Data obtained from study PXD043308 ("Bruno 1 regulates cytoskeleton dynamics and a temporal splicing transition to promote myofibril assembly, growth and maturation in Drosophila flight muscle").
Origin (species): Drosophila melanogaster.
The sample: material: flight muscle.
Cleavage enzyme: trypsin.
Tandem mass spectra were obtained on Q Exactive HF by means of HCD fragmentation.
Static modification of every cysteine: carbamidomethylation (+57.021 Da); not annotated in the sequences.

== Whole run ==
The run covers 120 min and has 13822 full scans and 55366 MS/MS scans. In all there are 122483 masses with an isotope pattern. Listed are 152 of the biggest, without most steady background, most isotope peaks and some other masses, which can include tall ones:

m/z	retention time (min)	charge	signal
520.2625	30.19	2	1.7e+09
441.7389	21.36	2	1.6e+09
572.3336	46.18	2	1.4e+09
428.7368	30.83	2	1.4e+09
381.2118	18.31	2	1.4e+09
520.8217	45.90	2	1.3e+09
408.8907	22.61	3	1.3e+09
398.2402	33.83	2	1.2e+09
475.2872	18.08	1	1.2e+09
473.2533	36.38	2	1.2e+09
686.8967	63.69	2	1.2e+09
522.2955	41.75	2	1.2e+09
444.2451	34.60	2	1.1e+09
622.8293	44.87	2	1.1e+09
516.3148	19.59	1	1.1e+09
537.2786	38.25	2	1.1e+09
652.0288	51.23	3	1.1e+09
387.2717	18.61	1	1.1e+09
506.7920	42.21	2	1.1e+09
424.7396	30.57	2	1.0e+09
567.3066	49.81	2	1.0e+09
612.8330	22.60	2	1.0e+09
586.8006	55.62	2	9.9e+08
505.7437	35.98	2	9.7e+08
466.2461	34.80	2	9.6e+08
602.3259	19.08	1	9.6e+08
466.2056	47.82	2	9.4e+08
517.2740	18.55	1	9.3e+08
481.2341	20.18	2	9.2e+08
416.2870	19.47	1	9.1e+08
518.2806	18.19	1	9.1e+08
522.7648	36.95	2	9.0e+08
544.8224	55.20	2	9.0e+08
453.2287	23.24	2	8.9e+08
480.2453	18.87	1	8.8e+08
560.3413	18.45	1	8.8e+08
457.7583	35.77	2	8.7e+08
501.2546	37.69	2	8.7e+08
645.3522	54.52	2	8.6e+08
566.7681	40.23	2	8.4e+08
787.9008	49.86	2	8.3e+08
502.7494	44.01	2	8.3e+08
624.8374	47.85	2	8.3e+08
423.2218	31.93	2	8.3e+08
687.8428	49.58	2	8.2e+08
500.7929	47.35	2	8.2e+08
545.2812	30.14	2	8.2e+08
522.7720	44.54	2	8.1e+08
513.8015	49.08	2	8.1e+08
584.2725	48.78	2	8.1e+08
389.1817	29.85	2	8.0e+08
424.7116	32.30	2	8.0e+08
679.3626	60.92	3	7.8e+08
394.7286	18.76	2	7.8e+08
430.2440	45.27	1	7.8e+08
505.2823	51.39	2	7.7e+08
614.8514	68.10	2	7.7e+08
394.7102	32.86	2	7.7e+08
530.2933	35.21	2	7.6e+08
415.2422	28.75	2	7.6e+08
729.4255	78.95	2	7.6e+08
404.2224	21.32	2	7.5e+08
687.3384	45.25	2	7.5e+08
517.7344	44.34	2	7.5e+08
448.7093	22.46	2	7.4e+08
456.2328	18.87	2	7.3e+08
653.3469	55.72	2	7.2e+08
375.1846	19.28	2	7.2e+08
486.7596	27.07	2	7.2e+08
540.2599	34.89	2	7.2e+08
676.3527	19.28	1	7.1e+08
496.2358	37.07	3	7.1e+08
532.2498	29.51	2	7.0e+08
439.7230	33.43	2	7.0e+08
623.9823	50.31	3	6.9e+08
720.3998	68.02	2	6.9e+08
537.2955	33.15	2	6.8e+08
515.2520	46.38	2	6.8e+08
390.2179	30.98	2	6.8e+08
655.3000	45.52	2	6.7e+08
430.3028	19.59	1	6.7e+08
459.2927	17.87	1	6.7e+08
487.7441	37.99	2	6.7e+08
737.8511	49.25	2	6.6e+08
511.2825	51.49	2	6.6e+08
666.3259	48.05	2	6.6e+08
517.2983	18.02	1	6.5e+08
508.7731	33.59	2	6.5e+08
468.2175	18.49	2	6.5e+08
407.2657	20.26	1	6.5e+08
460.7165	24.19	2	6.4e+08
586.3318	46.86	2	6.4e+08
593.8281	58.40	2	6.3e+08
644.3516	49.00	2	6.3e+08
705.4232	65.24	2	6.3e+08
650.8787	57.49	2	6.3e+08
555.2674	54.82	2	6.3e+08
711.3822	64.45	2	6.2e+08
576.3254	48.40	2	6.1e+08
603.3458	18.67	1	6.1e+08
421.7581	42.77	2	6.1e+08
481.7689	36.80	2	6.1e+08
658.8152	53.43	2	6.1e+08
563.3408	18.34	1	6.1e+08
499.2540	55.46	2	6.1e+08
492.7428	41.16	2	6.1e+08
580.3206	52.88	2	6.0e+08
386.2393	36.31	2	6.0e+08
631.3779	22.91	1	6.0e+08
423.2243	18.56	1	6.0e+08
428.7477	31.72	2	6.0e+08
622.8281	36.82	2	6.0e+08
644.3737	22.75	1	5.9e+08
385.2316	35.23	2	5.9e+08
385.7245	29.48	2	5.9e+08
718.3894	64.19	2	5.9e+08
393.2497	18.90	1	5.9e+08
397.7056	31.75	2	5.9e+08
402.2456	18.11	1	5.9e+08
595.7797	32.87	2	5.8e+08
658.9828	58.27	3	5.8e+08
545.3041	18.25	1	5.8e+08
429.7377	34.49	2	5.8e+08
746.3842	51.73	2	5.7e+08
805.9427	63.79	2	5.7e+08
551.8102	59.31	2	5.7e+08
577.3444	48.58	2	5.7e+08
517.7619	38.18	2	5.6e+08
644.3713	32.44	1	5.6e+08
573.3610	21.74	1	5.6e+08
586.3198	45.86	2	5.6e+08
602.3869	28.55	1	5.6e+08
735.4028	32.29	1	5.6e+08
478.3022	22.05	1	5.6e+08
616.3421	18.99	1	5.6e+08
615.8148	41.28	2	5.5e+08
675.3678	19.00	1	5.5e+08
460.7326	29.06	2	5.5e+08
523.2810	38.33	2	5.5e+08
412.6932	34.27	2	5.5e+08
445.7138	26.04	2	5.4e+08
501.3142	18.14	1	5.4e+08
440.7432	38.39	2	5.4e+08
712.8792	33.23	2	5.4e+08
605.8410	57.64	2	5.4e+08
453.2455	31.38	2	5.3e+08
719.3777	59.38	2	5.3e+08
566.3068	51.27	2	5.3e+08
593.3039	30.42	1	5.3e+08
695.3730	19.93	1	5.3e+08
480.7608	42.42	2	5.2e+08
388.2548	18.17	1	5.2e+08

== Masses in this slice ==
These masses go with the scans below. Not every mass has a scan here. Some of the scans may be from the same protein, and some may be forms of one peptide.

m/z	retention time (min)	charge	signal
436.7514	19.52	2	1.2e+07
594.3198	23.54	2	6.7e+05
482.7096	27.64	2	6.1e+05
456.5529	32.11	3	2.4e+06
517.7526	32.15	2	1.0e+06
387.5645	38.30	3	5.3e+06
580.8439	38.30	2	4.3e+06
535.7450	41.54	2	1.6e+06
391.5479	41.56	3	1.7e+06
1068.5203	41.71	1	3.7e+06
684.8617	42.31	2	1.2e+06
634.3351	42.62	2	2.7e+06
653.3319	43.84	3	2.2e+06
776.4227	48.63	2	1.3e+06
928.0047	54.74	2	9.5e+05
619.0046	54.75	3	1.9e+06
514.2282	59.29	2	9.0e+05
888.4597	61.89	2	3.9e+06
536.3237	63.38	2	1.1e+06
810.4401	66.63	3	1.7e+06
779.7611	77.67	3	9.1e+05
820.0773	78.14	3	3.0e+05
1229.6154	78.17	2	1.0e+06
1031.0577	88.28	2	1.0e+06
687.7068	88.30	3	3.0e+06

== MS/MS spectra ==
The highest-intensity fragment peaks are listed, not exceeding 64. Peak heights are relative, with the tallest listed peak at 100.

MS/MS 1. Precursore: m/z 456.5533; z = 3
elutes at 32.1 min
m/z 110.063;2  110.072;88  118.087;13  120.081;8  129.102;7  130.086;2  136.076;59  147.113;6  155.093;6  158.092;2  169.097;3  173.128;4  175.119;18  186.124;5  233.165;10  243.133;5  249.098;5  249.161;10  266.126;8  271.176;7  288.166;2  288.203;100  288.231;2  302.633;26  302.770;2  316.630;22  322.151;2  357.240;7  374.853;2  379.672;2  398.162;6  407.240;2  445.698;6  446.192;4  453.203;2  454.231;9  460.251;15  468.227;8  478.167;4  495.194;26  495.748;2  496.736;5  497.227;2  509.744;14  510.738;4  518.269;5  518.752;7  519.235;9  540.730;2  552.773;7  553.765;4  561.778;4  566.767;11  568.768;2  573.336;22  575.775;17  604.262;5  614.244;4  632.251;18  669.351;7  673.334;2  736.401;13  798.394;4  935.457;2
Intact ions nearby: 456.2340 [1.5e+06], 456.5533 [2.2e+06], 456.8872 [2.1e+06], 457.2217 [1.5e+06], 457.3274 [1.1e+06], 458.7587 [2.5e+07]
Candidate sequences: {"HQNDHYIGDIR": "very high, 99%"}
Source protein: Ankyrin 2, isoform U (Ank2, M9MRX4)
Peak assignments:
immonium H: 110.07
immonium Y: 136.08
y1-NH3: 158.09
y1: 175.12
b2-NH3: 249.10
b2: 266.13
y2-NH3: 271.18
y2: 288.20
b5 2+: 316.63
b6 2+: 398.16
b7-H2O 2+: 445.70
b7-NH3 2+: 446.19
y4: 460.25
b4-NH3: 478.17
b4: 495.19
b9 2+: 540.73
y5: 573.34
a5: 604.26
b5-H2O: 614.24
b5: 632.25
y6: 736.40

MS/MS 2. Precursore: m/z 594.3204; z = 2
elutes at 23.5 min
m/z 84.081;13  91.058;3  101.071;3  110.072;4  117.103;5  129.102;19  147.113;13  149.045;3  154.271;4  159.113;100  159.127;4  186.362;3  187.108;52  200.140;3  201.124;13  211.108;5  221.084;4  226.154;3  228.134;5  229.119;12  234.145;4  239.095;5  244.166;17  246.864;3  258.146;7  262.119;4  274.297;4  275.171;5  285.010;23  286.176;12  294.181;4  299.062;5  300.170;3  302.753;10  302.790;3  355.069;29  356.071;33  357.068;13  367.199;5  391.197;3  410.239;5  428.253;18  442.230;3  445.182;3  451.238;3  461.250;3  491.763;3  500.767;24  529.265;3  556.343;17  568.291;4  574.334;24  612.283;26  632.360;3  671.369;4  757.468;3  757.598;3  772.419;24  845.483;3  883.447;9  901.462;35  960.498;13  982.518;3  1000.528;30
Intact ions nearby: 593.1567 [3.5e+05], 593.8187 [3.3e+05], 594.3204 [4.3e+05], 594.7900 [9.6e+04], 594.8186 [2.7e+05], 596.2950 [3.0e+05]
Candidate sequences: {"SVVETDKPSPK with an M+1 precursor": "very high, 99%"}
Source protein: Ankyrin 2, isoform U (Ank2, M9MRX4)
Peak assignments:
immonium K-NH3: 84.08
y1-H2O: 129.10
y1: 147.11
a2: 159.11
b2: 187.11
internal VE-CO: 201.12
internal VE-H2O: 211.11
y2-H2O: 226.15
internal VE: 229.12
y2: 244.17
b3: 286.18
y4-H2O: 410.24
y4: 428.25
y8-H2O 2+: 442.23
y8 2+: 451.24
y9-H2O 2+: 491.76
y9 2+: 500.77
y5: 556.34
y6: 671.37
y7: 772.42
y8-H2O: 883.45
y8: 901.46
y9-H2O: 982.52
y9: 1000.53

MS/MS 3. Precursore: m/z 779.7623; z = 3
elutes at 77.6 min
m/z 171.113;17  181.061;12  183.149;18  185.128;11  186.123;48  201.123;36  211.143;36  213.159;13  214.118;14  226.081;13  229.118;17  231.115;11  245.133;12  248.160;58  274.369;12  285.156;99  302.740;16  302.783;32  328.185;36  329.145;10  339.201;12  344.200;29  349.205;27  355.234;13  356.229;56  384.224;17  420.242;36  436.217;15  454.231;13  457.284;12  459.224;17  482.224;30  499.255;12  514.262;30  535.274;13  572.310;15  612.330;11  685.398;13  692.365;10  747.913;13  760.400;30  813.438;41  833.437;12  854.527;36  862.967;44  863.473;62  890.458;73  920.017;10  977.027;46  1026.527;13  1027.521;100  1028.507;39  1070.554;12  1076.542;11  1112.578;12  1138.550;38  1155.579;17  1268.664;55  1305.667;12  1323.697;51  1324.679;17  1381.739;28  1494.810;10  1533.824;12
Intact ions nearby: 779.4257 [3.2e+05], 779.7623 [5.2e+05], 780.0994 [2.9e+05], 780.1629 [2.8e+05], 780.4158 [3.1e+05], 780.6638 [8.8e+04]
Candidate sequences: {"LGNVDIVMLLLQHGAQVDATTK with an M+1 precursor": "very high, 99%"}
Source protein: Ankyrin 2, isoform U (Ank2, M9MRX4)
Peak assignments:
b2: 171.11
internal NV-CO: 186.12
internal DI-CO: 201.12
internal IV: 213.16
internal NV: 214.12
internal DI: 229.12
internal VM: 231.12
internal ML: 245.13
y2: 248.16
b3: 285.16
internal VDI: 328.19
internal NVD: 329.15
internal IVM: 344.20
y3: 349.21
internal LLQ: 355.23
a4: 356.23
b4: 384.22
y4: 420.24
internal IVML: 457.28
internal DIVM: 459.22
b5-NH3: 482.22
b5: 499.26
y10 2+: 514.26
y5: 535.27
b6: 612.33
y14 2+: 747.91
y15 2+: 813.44
y8: 833.44
y16 2+: 862.97
y16 2+ iso1: 863.47
y9: 890.46
y18 2+: 977.03
y10: 1027.52
y11-NH3: 1138.55
y11: 1155.58
y12: 1268.66
y13: 1381.74
y14: 1494.81

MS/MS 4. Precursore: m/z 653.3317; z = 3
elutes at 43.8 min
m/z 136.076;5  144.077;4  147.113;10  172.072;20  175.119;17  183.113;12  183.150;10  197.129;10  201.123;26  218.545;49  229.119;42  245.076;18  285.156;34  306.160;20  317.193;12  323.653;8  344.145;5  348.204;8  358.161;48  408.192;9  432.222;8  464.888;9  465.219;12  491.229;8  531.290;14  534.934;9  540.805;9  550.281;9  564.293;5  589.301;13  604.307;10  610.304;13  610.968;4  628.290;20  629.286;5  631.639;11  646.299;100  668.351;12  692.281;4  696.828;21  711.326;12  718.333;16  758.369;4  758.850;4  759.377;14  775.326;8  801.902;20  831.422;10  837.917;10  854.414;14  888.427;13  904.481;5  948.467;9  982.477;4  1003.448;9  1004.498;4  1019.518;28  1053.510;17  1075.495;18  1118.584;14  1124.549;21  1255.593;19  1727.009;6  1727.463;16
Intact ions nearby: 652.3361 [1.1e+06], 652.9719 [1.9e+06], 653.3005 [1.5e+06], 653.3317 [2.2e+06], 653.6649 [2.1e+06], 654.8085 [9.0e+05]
Candidate sequences: {"NGLAPLHMAAQGEHVDAAR": "high, 90%"}
Source protein: Ankyrin 2, isoform U (Ank2, M9MRX4)
Peak assignments:
a2: 144.08
b2: 172.07
y1: 175.12
b3: 285.16
y3: 317.19
internal PLH: 348.20
y4: 432.22
y5: 531.29
internal PLHMA: 550.28
y12 2+: 628.29
y6: 668.35
y13 2+: 696.83
y15 2+: 801.90
y8: 854.41
y9: 982.48
y10: 1053.51
y11: 1124.55
y12: 1255.59

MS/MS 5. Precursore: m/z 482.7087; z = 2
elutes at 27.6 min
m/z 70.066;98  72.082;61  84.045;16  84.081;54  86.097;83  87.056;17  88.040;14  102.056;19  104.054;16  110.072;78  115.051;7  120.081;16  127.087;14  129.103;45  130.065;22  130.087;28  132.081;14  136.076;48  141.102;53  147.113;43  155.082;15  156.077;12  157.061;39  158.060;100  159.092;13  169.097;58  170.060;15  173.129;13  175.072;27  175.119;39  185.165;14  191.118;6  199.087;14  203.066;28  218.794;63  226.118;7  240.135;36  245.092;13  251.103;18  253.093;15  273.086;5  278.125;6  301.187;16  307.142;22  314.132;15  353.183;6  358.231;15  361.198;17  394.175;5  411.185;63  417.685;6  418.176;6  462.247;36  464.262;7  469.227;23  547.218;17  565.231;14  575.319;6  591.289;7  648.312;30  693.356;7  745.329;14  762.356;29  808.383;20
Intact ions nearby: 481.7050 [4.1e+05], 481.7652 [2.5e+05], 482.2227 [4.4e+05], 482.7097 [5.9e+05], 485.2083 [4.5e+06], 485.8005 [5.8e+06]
Candidate sequences: {"SDNGETWR": "high, 90%"}
Source protein: Ankyrin 2, isoform U (Ank2, M9MRX4)
Peak assignments:
immonium E-H2O: 84.05
immonium N: 87.06
immonium D: 88.04
immonium E: 102.06
immonium W: 159.09
a2: 175.07
y1: 175.12
b2: 203.07
y2: 361.20
y3: 462.25
y4: 591.29
y5: 648.31
y6-NH3: 745.33
y6: 762.36

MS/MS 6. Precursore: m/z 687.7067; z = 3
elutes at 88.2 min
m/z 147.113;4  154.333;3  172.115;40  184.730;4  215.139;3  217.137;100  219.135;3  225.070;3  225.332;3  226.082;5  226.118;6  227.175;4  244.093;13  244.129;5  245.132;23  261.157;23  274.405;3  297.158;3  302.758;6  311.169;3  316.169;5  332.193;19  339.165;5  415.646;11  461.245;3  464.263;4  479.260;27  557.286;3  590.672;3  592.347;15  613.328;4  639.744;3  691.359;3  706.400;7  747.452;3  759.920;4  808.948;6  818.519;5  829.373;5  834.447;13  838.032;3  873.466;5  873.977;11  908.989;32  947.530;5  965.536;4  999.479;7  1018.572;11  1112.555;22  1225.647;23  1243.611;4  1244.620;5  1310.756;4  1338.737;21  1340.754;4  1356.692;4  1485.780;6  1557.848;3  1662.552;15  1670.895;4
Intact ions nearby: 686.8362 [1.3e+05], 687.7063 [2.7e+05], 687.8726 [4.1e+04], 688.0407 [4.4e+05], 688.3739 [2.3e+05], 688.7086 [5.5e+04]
Candidate sequences: {"MLAEDELRDAVLLIFANK": "very high, 99%"}
Source protein: ADP-ribosylation factor 1 (Arf1, P61209)
Peak assignments:
y1: 147.11
a2: 217.14
internal LL: 227.18
y2-NH3: 244.13
b2: 245.13
y2: 261.16
b3: 316.17
y3: 332.19
y4: 479.26
y5: 592.35
y14 2+: 808.95
y7: 818.52
y15 2+: 873.47
y16 2+: 908.99
y17 2+: 965.54
b11: 1243.61
b11 iso1: 1244.62
b12: 1356.69

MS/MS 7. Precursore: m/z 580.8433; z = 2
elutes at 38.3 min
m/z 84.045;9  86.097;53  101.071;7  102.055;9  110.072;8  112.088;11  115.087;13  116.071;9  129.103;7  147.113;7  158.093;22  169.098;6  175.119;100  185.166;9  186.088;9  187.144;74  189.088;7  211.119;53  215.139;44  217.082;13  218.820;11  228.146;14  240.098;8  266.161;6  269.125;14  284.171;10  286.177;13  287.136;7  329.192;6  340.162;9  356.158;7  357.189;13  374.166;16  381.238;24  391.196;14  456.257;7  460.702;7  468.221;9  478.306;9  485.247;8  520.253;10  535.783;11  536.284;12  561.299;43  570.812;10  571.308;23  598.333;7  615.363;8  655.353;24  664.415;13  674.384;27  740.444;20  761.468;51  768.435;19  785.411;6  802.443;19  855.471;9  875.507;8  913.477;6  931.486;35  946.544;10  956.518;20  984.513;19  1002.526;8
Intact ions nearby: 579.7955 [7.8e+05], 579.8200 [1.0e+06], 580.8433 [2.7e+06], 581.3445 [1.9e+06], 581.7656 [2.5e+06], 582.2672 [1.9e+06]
Candidate sequences: {"TLANPPVAIHK": "very high, 99%"}
Source protein: Large ribosomal subunit protein mL41 (mRpL41, Q7JZM8)
Peak assignments:
immonium L/I: 86.10
immonium H: 110.07
y1-H2O: 129.10
y1: 147.11
a2: 187.14
b2: 215.14
y2-H2O: 266.16
y2: 284.17
b3: 286.18
y7 2+: 381.24
internal PPVAI: 478.31
internal PPVAIH: 615.36
y6: 664.42
y7: 761.47
y8: 875.51
y9: 946.54

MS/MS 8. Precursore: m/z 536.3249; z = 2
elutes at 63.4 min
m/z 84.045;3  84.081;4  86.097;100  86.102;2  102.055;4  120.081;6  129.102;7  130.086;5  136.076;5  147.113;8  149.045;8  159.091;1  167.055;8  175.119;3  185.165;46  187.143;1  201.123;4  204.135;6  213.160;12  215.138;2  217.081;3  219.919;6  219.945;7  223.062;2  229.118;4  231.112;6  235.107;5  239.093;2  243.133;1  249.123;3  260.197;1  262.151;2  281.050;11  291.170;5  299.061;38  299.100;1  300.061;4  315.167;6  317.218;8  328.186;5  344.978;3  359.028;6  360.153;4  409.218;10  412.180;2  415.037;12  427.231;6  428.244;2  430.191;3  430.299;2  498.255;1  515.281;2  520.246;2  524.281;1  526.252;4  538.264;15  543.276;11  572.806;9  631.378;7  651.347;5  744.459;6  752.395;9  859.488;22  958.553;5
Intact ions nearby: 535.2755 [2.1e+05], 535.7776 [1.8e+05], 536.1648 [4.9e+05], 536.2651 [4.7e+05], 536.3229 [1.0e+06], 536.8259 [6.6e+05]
Candidate sequences: {"IVDLSNLLGK": "very high, 99%"}
Source protein: Ankyrin 2, isoform U (Ank2, M9MRX4)
Peak assignments:
immonium K-NH3: 84.08
immonium L/I: 86.10
y1-H2O: 129.10
y1-NH3: 130.09
y1: 147.11
a2: 185.17
internal LS: 201.12
y2: 204.14
b2: 213.16
internal DL: 229.12
internal LSN: 315.17
y3: 317.22
b3: 328.19
internal DLSN: 430.19
y4: 430.30
y6: 631.38
y7: 744.46
y8: 859.49
y9: 958.55

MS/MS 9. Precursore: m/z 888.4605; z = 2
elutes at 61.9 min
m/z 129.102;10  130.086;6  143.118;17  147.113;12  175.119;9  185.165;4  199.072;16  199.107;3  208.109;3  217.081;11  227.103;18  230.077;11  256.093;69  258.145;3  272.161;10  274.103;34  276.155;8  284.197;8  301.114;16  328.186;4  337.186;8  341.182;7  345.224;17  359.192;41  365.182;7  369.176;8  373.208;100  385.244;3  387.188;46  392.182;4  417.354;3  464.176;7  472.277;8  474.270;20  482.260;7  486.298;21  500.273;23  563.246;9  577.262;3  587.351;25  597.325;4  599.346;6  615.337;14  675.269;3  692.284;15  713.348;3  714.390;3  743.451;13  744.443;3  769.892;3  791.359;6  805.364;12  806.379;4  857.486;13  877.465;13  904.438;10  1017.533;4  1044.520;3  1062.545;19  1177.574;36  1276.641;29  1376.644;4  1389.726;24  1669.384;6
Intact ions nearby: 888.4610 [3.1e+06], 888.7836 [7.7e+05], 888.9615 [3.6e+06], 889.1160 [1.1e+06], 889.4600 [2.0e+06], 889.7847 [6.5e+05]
Candidate sequences: {"DTGILVDGQYVEIPEK": "very high, 99%"}
Source protein: Large ribosomal subunit protein mL41 (mRpL41, Q7JZM8)
Peak assignments:
y1-H2O: 129.10
y1-NH3: 130.09
y1: 147.11
b2-H2O: 199.07
internal PE-CO: 199.11
b2: 217.08
internal PE: 227.10
b3-H2O: 256.09
y2-H2O: 258.15
internal TGI: 272.16
b3: 274.10
y2: 276.16
internal GIL: 284.20
internal DGQ: 301.11
internal LVD: 328.19
a4: 359.19
b4-H2O: 369.18
y3: 373.21
internal TGIL: 385.24
b4: 387.19
internal YVE: 392.18
internal DGQY: 464.18
a5: 472.28
b5-H2O: 482.26
y4: 486.30
b5: 500.27
y5-H2O: 597.33
b6: 599.35
y5: 615.34
y7: 877.47
y9: 1062.55
y10: 1177.57
y11: 1276.64
y12: 1389.73

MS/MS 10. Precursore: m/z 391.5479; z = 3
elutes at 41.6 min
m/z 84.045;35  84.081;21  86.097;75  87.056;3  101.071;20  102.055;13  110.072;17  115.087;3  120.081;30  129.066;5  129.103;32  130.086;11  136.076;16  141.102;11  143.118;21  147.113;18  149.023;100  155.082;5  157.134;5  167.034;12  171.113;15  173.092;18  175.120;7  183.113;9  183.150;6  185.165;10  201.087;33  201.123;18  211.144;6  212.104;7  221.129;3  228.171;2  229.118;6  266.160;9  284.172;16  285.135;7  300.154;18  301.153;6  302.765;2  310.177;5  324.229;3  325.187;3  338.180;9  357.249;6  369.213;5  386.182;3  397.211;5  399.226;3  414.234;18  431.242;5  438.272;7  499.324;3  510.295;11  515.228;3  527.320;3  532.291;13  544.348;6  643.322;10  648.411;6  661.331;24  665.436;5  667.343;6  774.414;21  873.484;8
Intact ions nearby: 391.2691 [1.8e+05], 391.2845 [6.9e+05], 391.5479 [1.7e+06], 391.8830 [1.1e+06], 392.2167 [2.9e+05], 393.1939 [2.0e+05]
Candidate sequences: {"VAEVIETFHK": "very high, 99%"}
Source protein: Ankyrin 2, isoform U (Ank2, M9MRX4)
Peak assignments:
immonium E-H2O: 84.05
immonium K-NH3: 84.08
immonium L/I: 86.10
immonium E: 102.06
immonium H: 110.07
immonium F: 120.08
y1-H2O: 129.10
y1-NH3: 130.09
a2: 143.12
y1: 147.11
b2: 171.11
y2-H2O: 266.16
y2: 284.17
b3: 300.15
internal TFH: 386.18
b4: 399.23
y3: 431.24
internal ETFH: 515.23
y4: 532.29
y5-H2O: 643.32
y5: 661.33
y6: 774.41
y7: 873.48

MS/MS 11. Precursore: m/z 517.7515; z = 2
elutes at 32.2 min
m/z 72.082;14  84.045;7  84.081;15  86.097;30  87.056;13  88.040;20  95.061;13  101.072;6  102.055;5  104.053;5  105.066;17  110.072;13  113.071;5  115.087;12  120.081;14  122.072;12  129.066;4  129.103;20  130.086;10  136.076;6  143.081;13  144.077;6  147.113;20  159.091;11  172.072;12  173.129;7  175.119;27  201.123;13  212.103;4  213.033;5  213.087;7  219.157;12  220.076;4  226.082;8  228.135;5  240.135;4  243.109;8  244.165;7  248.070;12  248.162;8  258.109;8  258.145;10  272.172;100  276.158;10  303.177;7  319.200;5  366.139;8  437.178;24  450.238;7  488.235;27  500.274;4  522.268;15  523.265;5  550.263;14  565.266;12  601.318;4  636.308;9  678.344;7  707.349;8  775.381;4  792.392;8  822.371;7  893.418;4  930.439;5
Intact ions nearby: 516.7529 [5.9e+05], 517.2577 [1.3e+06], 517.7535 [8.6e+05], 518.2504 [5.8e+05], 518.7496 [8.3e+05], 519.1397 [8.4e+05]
Candidate sequences: {"NGANIDMATK": "very high, 99%"}
Source protein: Ankyrin 2, isoform U (Ank2, M9MRX4)
Peak assignments:
immonium K-NH3: 84.08
immonium L/I: 86.10
a1: 87.06
immonium D: 88.04
immonium M: 104.05
y1-H2O: 129.10
y1-NH3: 130.09
a2: 144.08
y1: 147.11
b2: 172.07
b3-NH3: 226.08
b3: 243.11
y2: 248.16
y3: 319.20
y4: 450.24
y5: 565.27
y6: 678.34
y7: 792.39

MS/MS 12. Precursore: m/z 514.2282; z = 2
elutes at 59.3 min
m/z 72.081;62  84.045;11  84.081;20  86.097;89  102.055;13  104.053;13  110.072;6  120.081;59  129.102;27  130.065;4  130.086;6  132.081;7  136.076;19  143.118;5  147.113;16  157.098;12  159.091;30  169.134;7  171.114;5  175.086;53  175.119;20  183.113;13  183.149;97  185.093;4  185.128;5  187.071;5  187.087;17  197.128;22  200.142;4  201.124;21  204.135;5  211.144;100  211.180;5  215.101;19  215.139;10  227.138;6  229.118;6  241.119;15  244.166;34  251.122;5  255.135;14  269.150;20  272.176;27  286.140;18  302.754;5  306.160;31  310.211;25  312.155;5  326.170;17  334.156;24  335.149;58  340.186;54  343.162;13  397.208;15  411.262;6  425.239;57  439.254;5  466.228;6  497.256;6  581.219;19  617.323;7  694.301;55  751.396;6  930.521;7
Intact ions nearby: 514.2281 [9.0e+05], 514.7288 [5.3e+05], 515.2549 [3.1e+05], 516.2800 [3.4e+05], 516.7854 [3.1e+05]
Candidate sequences: {"FWLMDCR": "very high, 98%"}
Source protein: Ankyrin 2, isoform U (Ank2, M9MRX4)
Peak assignments:
immonium L/I: 86.10
immonium M: 104.05
immonium F: 120.08
immonium W: 159.09
y1: 175.12
a2: 306.16
b2: 334.16
y2: 335.15
y4: 581.22
y5: 694.30

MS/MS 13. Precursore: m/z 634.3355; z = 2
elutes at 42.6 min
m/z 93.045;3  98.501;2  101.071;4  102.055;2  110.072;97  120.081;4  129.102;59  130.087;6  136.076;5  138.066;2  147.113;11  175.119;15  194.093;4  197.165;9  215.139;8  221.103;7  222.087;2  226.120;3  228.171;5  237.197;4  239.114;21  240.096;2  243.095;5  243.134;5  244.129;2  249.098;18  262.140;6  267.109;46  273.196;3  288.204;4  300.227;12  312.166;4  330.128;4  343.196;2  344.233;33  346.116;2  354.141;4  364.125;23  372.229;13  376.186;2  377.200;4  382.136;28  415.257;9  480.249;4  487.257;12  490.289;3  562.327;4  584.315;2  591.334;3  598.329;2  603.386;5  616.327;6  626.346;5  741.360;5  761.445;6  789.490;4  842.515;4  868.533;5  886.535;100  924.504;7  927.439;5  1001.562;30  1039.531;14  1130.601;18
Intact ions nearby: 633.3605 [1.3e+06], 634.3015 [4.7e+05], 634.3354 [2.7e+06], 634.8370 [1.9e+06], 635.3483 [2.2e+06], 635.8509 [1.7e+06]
Candidate sequences: {"HEDPSVTLTIR": "very high, 99%"}
Source protein: Mushroom-body expressed, isoform H (mub, M9NGB9)
Peak assignments:
immonium E: 102.06
immonium H: 110.07
y1: 175.12
internal TL: 215.14
a2: 239.11
b2-H2O: 249.10
b2: 267.11
y2: 288.20
a3: 354.14
b3-H2O: 364.13
y3-NH3: 372.23
b3: 382.14
internal VTLT: 415.26
y5: 603.39
y7: 789.49
y8-H2O: 868.53
y8: 886.54
y9: 1001.56
y10: 1130.60

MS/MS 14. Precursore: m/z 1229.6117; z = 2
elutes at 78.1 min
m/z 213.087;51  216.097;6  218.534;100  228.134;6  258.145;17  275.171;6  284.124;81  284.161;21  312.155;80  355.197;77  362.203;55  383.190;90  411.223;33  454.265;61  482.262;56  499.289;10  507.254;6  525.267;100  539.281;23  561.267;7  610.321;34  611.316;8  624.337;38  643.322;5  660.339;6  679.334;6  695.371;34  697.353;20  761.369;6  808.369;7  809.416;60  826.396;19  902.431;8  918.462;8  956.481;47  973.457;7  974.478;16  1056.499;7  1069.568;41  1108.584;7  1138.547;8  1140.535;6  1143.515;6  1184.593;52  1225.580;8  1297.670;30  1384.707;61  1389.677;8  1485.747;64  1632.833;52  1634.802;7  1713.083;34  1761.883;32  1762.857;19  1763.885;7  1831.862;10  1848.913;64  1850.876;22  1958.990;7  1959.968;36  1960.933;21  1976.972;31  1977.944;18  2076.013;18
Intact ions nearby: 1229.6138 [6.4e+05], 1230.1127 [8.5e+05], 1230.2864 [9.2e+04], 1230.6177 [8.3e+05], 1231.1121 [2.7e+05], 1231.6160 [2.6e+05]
Candidate sequences: {"APDVVQSEFTSLDLFNAVYSQK": "very high, 99%"}
Source protein: Large ribosomal subunit protein mL41 (mRpL41, Q7JZM8)
Peak assignments:
internal PD: 213.09
internal QS: 216.10
internal VQ: 228.13
y2-NH3: 258.15
y2: 275.17
b3: 284.12
internal PDV: 312.16
a4: 355.20
y3: 362.20
b4: 383.19
internal PDVV: 411.22
a5: 454.27
b5: 482.26
y4-H2O: 507.25
y4: 525.27
internal PDVVQ: 539.28
b6: 610.32
y5: 624.34
b7-H2O: 679.33
y6: 695.37
b7: 697.35
y7: 809.42
b8: 826.40
y8: 956.48
b9: 973.46
b10-H2O: 1056.50
y9: 1069.57
b11-H2O: 1143.52
y10: 1184.59
y11: 1297.67
y12: 1384.71
b13: 1389.68
y13: 1485.75
y14: 1632.83
y15: 1761.88
y16-NH3: 1831.86
y16: 1848.91
y17: 1976.97
y18: 2076.01

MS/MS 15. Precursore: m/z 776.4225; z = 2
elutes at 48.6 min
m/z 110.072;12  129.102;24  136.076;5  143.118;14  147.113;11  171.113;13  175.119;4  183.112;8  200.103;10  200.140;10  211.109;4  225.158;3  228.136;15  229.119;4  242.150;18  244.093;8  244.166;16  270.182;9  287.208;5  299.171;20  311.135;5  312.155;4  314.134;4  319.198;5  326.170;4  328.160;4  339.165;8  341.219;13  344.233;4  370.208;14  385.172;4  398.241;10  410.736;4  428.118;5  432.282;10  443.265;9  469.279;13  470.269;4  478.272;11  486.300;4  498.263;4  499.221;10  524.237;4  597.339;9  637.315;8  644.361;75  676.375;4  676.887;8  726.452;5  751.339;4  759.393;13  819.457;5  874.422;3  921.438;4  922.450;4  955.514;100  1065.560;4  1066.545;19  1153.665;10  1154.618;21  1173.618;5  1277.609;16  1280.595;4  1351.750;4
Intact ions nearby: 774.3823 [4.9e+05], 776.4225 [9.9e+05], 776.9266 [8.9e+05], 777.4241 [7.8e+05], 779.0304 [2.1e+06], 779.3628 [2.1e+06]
Candidate sequences: {"VGLQAQPVDPDLTAK": "very high, 99%"}
Source protein: Ankyrin 2, isoform U (Ank2, M9MRX4)
Peak assignments:
a2: 129.10
internal GL-CO: 143.12
y1: 147.11
internal GL: 171.11
internal QA: 200.10
y2-H2O: 200.14
internal DL: 229.12
internal LQ: 242.15
b3: 270.18
internal GLQ: 299.17
internal PVD: 312.16
y3: 319.20
internal PDL: 326.17
internal QAQ: 328.16
internal GLQA: 370.21
b4: 398.24
y4: 432.28
b5: 469.28
internal PVDPD: 524.24
b6: 597.34
y6: 644.36
b7-H2O: 676.38
y7: 759.39
y9: 955.51
y10-H2O: 1065.56
y10-NH3: 1066.55
y11: 1154.62

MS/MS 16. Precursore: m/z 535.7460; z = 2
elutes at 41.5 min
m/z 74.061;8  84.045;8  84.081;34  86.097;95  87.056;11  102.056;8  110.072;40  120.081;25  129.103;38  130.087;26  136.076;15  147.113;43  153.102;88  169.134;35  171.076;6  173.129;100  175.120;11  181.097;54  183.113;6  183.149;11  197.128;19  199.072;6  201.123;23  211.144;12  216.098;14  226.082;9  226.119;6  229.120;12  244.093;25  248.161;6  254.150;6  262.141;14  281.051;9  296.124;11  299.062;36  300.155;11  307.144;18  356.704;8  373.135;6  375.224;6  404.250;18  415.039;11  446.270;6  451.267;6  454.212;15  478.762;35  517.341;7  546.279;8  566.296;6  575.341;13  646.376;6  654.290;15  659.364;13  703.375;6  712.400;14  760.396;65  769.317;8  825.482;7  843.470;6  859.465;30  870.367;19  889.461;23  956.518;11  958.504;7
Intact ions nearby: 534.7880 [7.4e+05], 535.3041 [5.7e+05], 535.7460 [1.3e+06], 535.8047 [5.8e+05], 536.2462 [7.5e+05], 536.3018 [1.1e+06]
Candidate sequences: {"SLTDAEFCK": "very high, 99%"}
Source protein: Ankyrin 2, isoform U (Ank2, M9MRX4)
Peak assignments:
immonium T: 74.06
immonium E-H2O: 84.05
immonium K-NH3: 84.08
immonium L/I: 86.10
immonium E: 102.06
immonium F: 120.08
y1-H2O: 129.10
y1-NH3: 130.09
y1: 147.11
a2: 173.13
b2-H2O: 183.11
b2: 201.12
y2: 307.14
y3: 454.21
y5: 654.29
y6: 769.32
y7: 870.37

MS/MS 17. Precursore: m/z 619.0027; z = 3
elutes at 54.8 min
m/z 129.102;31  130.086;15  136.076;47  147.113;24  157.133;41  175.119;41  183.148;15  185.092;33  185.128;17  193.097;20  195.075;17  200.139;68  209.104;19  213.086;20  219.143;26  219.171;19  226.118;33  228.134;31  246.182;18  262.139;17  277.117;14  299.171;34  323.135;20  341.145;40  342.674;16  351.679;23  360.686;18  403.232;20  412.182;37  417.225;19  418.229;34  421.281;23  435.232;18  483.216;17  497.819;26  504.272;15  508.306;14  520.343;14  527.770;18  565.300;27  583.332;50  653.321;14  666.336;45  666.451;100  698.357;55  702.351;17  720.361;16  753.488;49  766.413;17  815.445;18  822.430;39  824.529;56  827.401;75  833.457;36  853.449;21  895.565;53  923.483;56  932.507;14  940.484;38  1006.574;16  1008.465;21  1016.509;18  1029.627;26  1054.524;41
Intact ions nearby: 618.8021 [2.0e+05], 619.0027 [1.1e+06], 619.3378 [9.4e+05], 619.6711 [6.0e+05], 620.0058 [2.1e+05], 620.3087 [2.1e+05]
Candidate sequences: {"PISHPTSLVTGVTFGVDK": "very high, 99%"}
Source protein: Ankyrin 2, isoform U (Ank2, M9MRX4)
Peak assignments:
y1-H2O: 129.10
y1-NH3: 130.09
y1: 147.11
a2: 183.15
y2: 262.14
b7-H2O 2+: 351.68
b7 2+: 360.69
b8 2+: 417.23
y4: 418.23
b4: 435.23
y5: 565.30
y6: 666.34
b7-H2O: 702.35
b7: 720.36
b8-H2O: 815.45
y8: 822.43
b8: 833.46
y9: 923.48
b9: 932.51

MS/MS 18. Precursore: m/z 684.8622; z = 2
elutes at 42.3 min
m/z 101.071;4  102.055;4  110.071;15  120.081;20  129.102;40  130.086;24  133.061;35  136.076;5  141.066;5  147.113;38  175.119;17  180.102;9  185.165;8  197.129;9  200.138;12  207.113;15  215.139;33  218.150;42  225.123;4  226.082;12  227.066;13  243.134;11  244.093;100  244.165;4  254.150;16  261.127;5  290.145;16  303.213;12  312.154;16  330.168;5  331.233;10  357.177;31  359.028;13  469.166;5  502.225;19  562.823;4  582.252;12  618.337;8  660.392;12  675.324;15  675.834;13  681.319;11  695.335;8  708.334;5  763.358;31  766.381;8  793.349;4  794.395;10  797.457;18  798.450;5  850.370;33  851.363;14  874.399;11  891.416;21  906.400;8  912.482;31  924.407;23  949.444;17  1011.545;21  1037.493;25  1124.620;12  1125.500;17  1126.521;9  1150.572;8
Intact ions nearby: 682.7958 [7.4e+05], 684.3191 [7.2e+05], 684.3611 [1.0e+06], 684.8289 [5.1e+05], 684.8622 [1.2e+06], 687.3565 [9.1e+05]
Candidate sequences: {"DQLVDHSEIIAK with an M+1 precursor": "very high, 99%"}
Source protein: Ankyrin 2, isoform U (Ank2, M9MRX4)
Peak assignments:
immonium Q: 101.07
immonium E: 102.06
immonium H: 110.07
y1-H2O: 129.10
y1-NH3: 130.09
y1: 147.11
y2-H2O: 200.14
internal EI-CO: 215.14
y2: 218.15
internal EI-H2O: 225.12
b2-H2O: 226.08
b2-NH3: 227.07
internal EI: 243.13
b2: 244.09
internal SEI-H2O: 312.15
internal SEI: 330.17
y3: 331.23
b3: 357.18
internal DHSE: 469.17
y10 2+: 562.82
y11-NH3 2+: 618.34
y6: 660.39
b6: 708.33
y7: 797.46
b8-H2O: 906.40
y8: 912.48
b8: 924.41
y9: 1011.55
b9: 1037.49
y10: 1124.62
b10: 1150.57

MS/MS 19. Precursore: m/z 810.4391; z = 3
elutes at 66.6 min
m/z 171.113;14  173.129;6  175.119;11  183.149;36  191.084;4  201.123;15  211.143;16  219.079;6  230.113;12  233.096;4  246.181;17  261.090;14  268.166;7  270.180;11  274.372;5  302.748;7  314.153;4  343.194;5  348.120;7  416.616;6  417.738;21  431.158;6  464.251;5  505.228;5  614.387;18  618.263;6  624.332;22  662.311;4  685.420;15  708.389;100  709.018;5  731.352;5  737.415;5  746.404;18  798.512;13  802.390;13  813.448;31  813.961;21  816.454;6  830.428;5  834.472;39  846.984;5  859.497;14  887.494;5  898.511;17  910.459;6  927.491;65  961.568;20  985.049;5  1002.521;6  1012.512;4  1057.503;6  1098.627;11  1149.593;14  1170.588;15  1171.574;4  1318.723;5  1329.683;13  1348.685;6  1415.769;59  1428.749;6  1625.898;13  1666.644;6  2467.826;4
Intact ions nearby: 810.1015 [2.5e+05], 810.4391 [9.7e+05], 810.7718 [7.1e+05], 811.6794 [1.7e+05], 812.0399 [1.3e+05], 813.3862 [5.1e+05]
Candidate sequences: {"ISMETAGLPIPGYHYIAPSAIVK with an M+1 precursor": "very high, 99%"}
Source protein: Mushroom-body expressed, isoform H (mub, M9NGB9)
Peak assignments:
internal GL: 171.11
a2: 173.13
internal LP-CO: 183.15
internal SM-CO: 191.08
b2: 201.12
internal LP: 211.14
internal SM: 219.08
internal TAG: 230.11
internal ME-CO: 233.10
y2: 246.18
internal ME: 261.09
internal GLP: 268.17
b3-H2O: 314.15
internal TAGL: 343.19
internal SME: 348.12
y6: 614.39
internal PGYHY: 618.26
y7: 685.42
y13 2+: 708.39
internal PGYHYI: 731.35
y8: 798.51
y15 2+: 813.45
y17 2+: 898.51
y9: 961.57
y10: 1098.63
b12-H2O: 1149.59
y12: 1318.72
y13: 1415.77
y15: 1625.90

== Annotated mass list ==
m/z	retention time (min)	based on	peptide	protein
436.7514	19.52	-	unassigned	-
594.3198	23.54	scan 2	SVVETDKPSPK with an M+1 precursor	Ank2
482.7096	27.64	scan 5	SDNGETWR	Ank2
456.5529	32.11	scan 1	HQNDHYIGDIR	Ank2
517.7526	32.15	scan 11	NGANIDMATK	Ank2
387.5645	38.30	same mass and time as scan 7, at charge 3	TLANPPVAIHK	mRpL41
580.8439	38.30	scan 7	TLANPPVAIHK	mRpL41
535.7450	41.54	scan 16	SLTDAEFCK	Ank2
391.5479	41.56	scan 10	VAEVIETFHK	Ank2
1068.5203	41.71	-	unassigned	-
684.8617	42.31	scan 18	DQLVDHSEIIAK with an M+1 precursor	Ank2
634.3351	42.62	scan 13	HEDPSVTLTIR	mub
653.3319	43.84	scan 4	NGLAPLHMAAQGEHVDAAR	Ank2
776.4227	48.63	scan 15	VGLQAQPVDPDLTAK	Ank2
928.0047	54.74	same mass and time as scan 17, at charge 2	PISHPTSLVTGVTFGVDK	Ank2
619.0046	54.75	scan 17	PISHPTSLVTGVTFGVDK	Ank2
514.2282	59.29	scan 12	FWLMDCR	Ank2
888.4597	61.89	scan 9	DTGILVDGQYVEIPEK	mRpL41
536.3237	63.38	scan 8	IVDLSNLLGK	Ank2
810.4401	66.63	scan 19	ISMETAGLPIPGYHYIAPSAIVK with an M+1 precursor	mub
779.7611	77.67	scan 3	LGNVDIVMLLLQHGAQVDATTK with an M+1 precursor	Ank2
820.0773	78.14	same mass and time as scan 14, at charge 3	APDVVQSEFTSLDLFNAVYSQK	mRpL41
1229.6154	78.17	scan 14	APDVVQSEFTSLDLFNAVYSQK	mRpL41
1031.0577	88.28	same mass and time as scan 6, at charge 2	MLAEDELRDAVLLIFANK	Arf1
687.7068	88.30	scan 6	MLAEDELRDAVLLIFANK	Arf1

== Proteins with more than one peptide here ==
- Scans 1, 2, 3, 4, 5, 8, 10, 11, 12, 15, 16, 17 and 18: 13 peptides of Ankyrin 2, isoform U (Ank2, M9MRX4). These scans cover residues 303-321, 479-500, 689-698, 1026-1033, 1123-1137, 1228-1234, 1412-1432, 1985-1996, 2056-2065, 2307-2315, 3186-3196 and 4452-4469 of its 13559 residues.
- Scans 7, 9 and 14: 3 peptides of Large ribosomal subunit protein mL41 (mRpL41, Q7JZM8). These scans cover residues 51-61, 66-81 and 103-124 of its 166 residues.
- Scans 13 and 19: 2 peptides of Mushroom-body expressed, isoform H (mub, M9NGB9). These scans cover residues 17-27 and 407-429 of its 433 residues.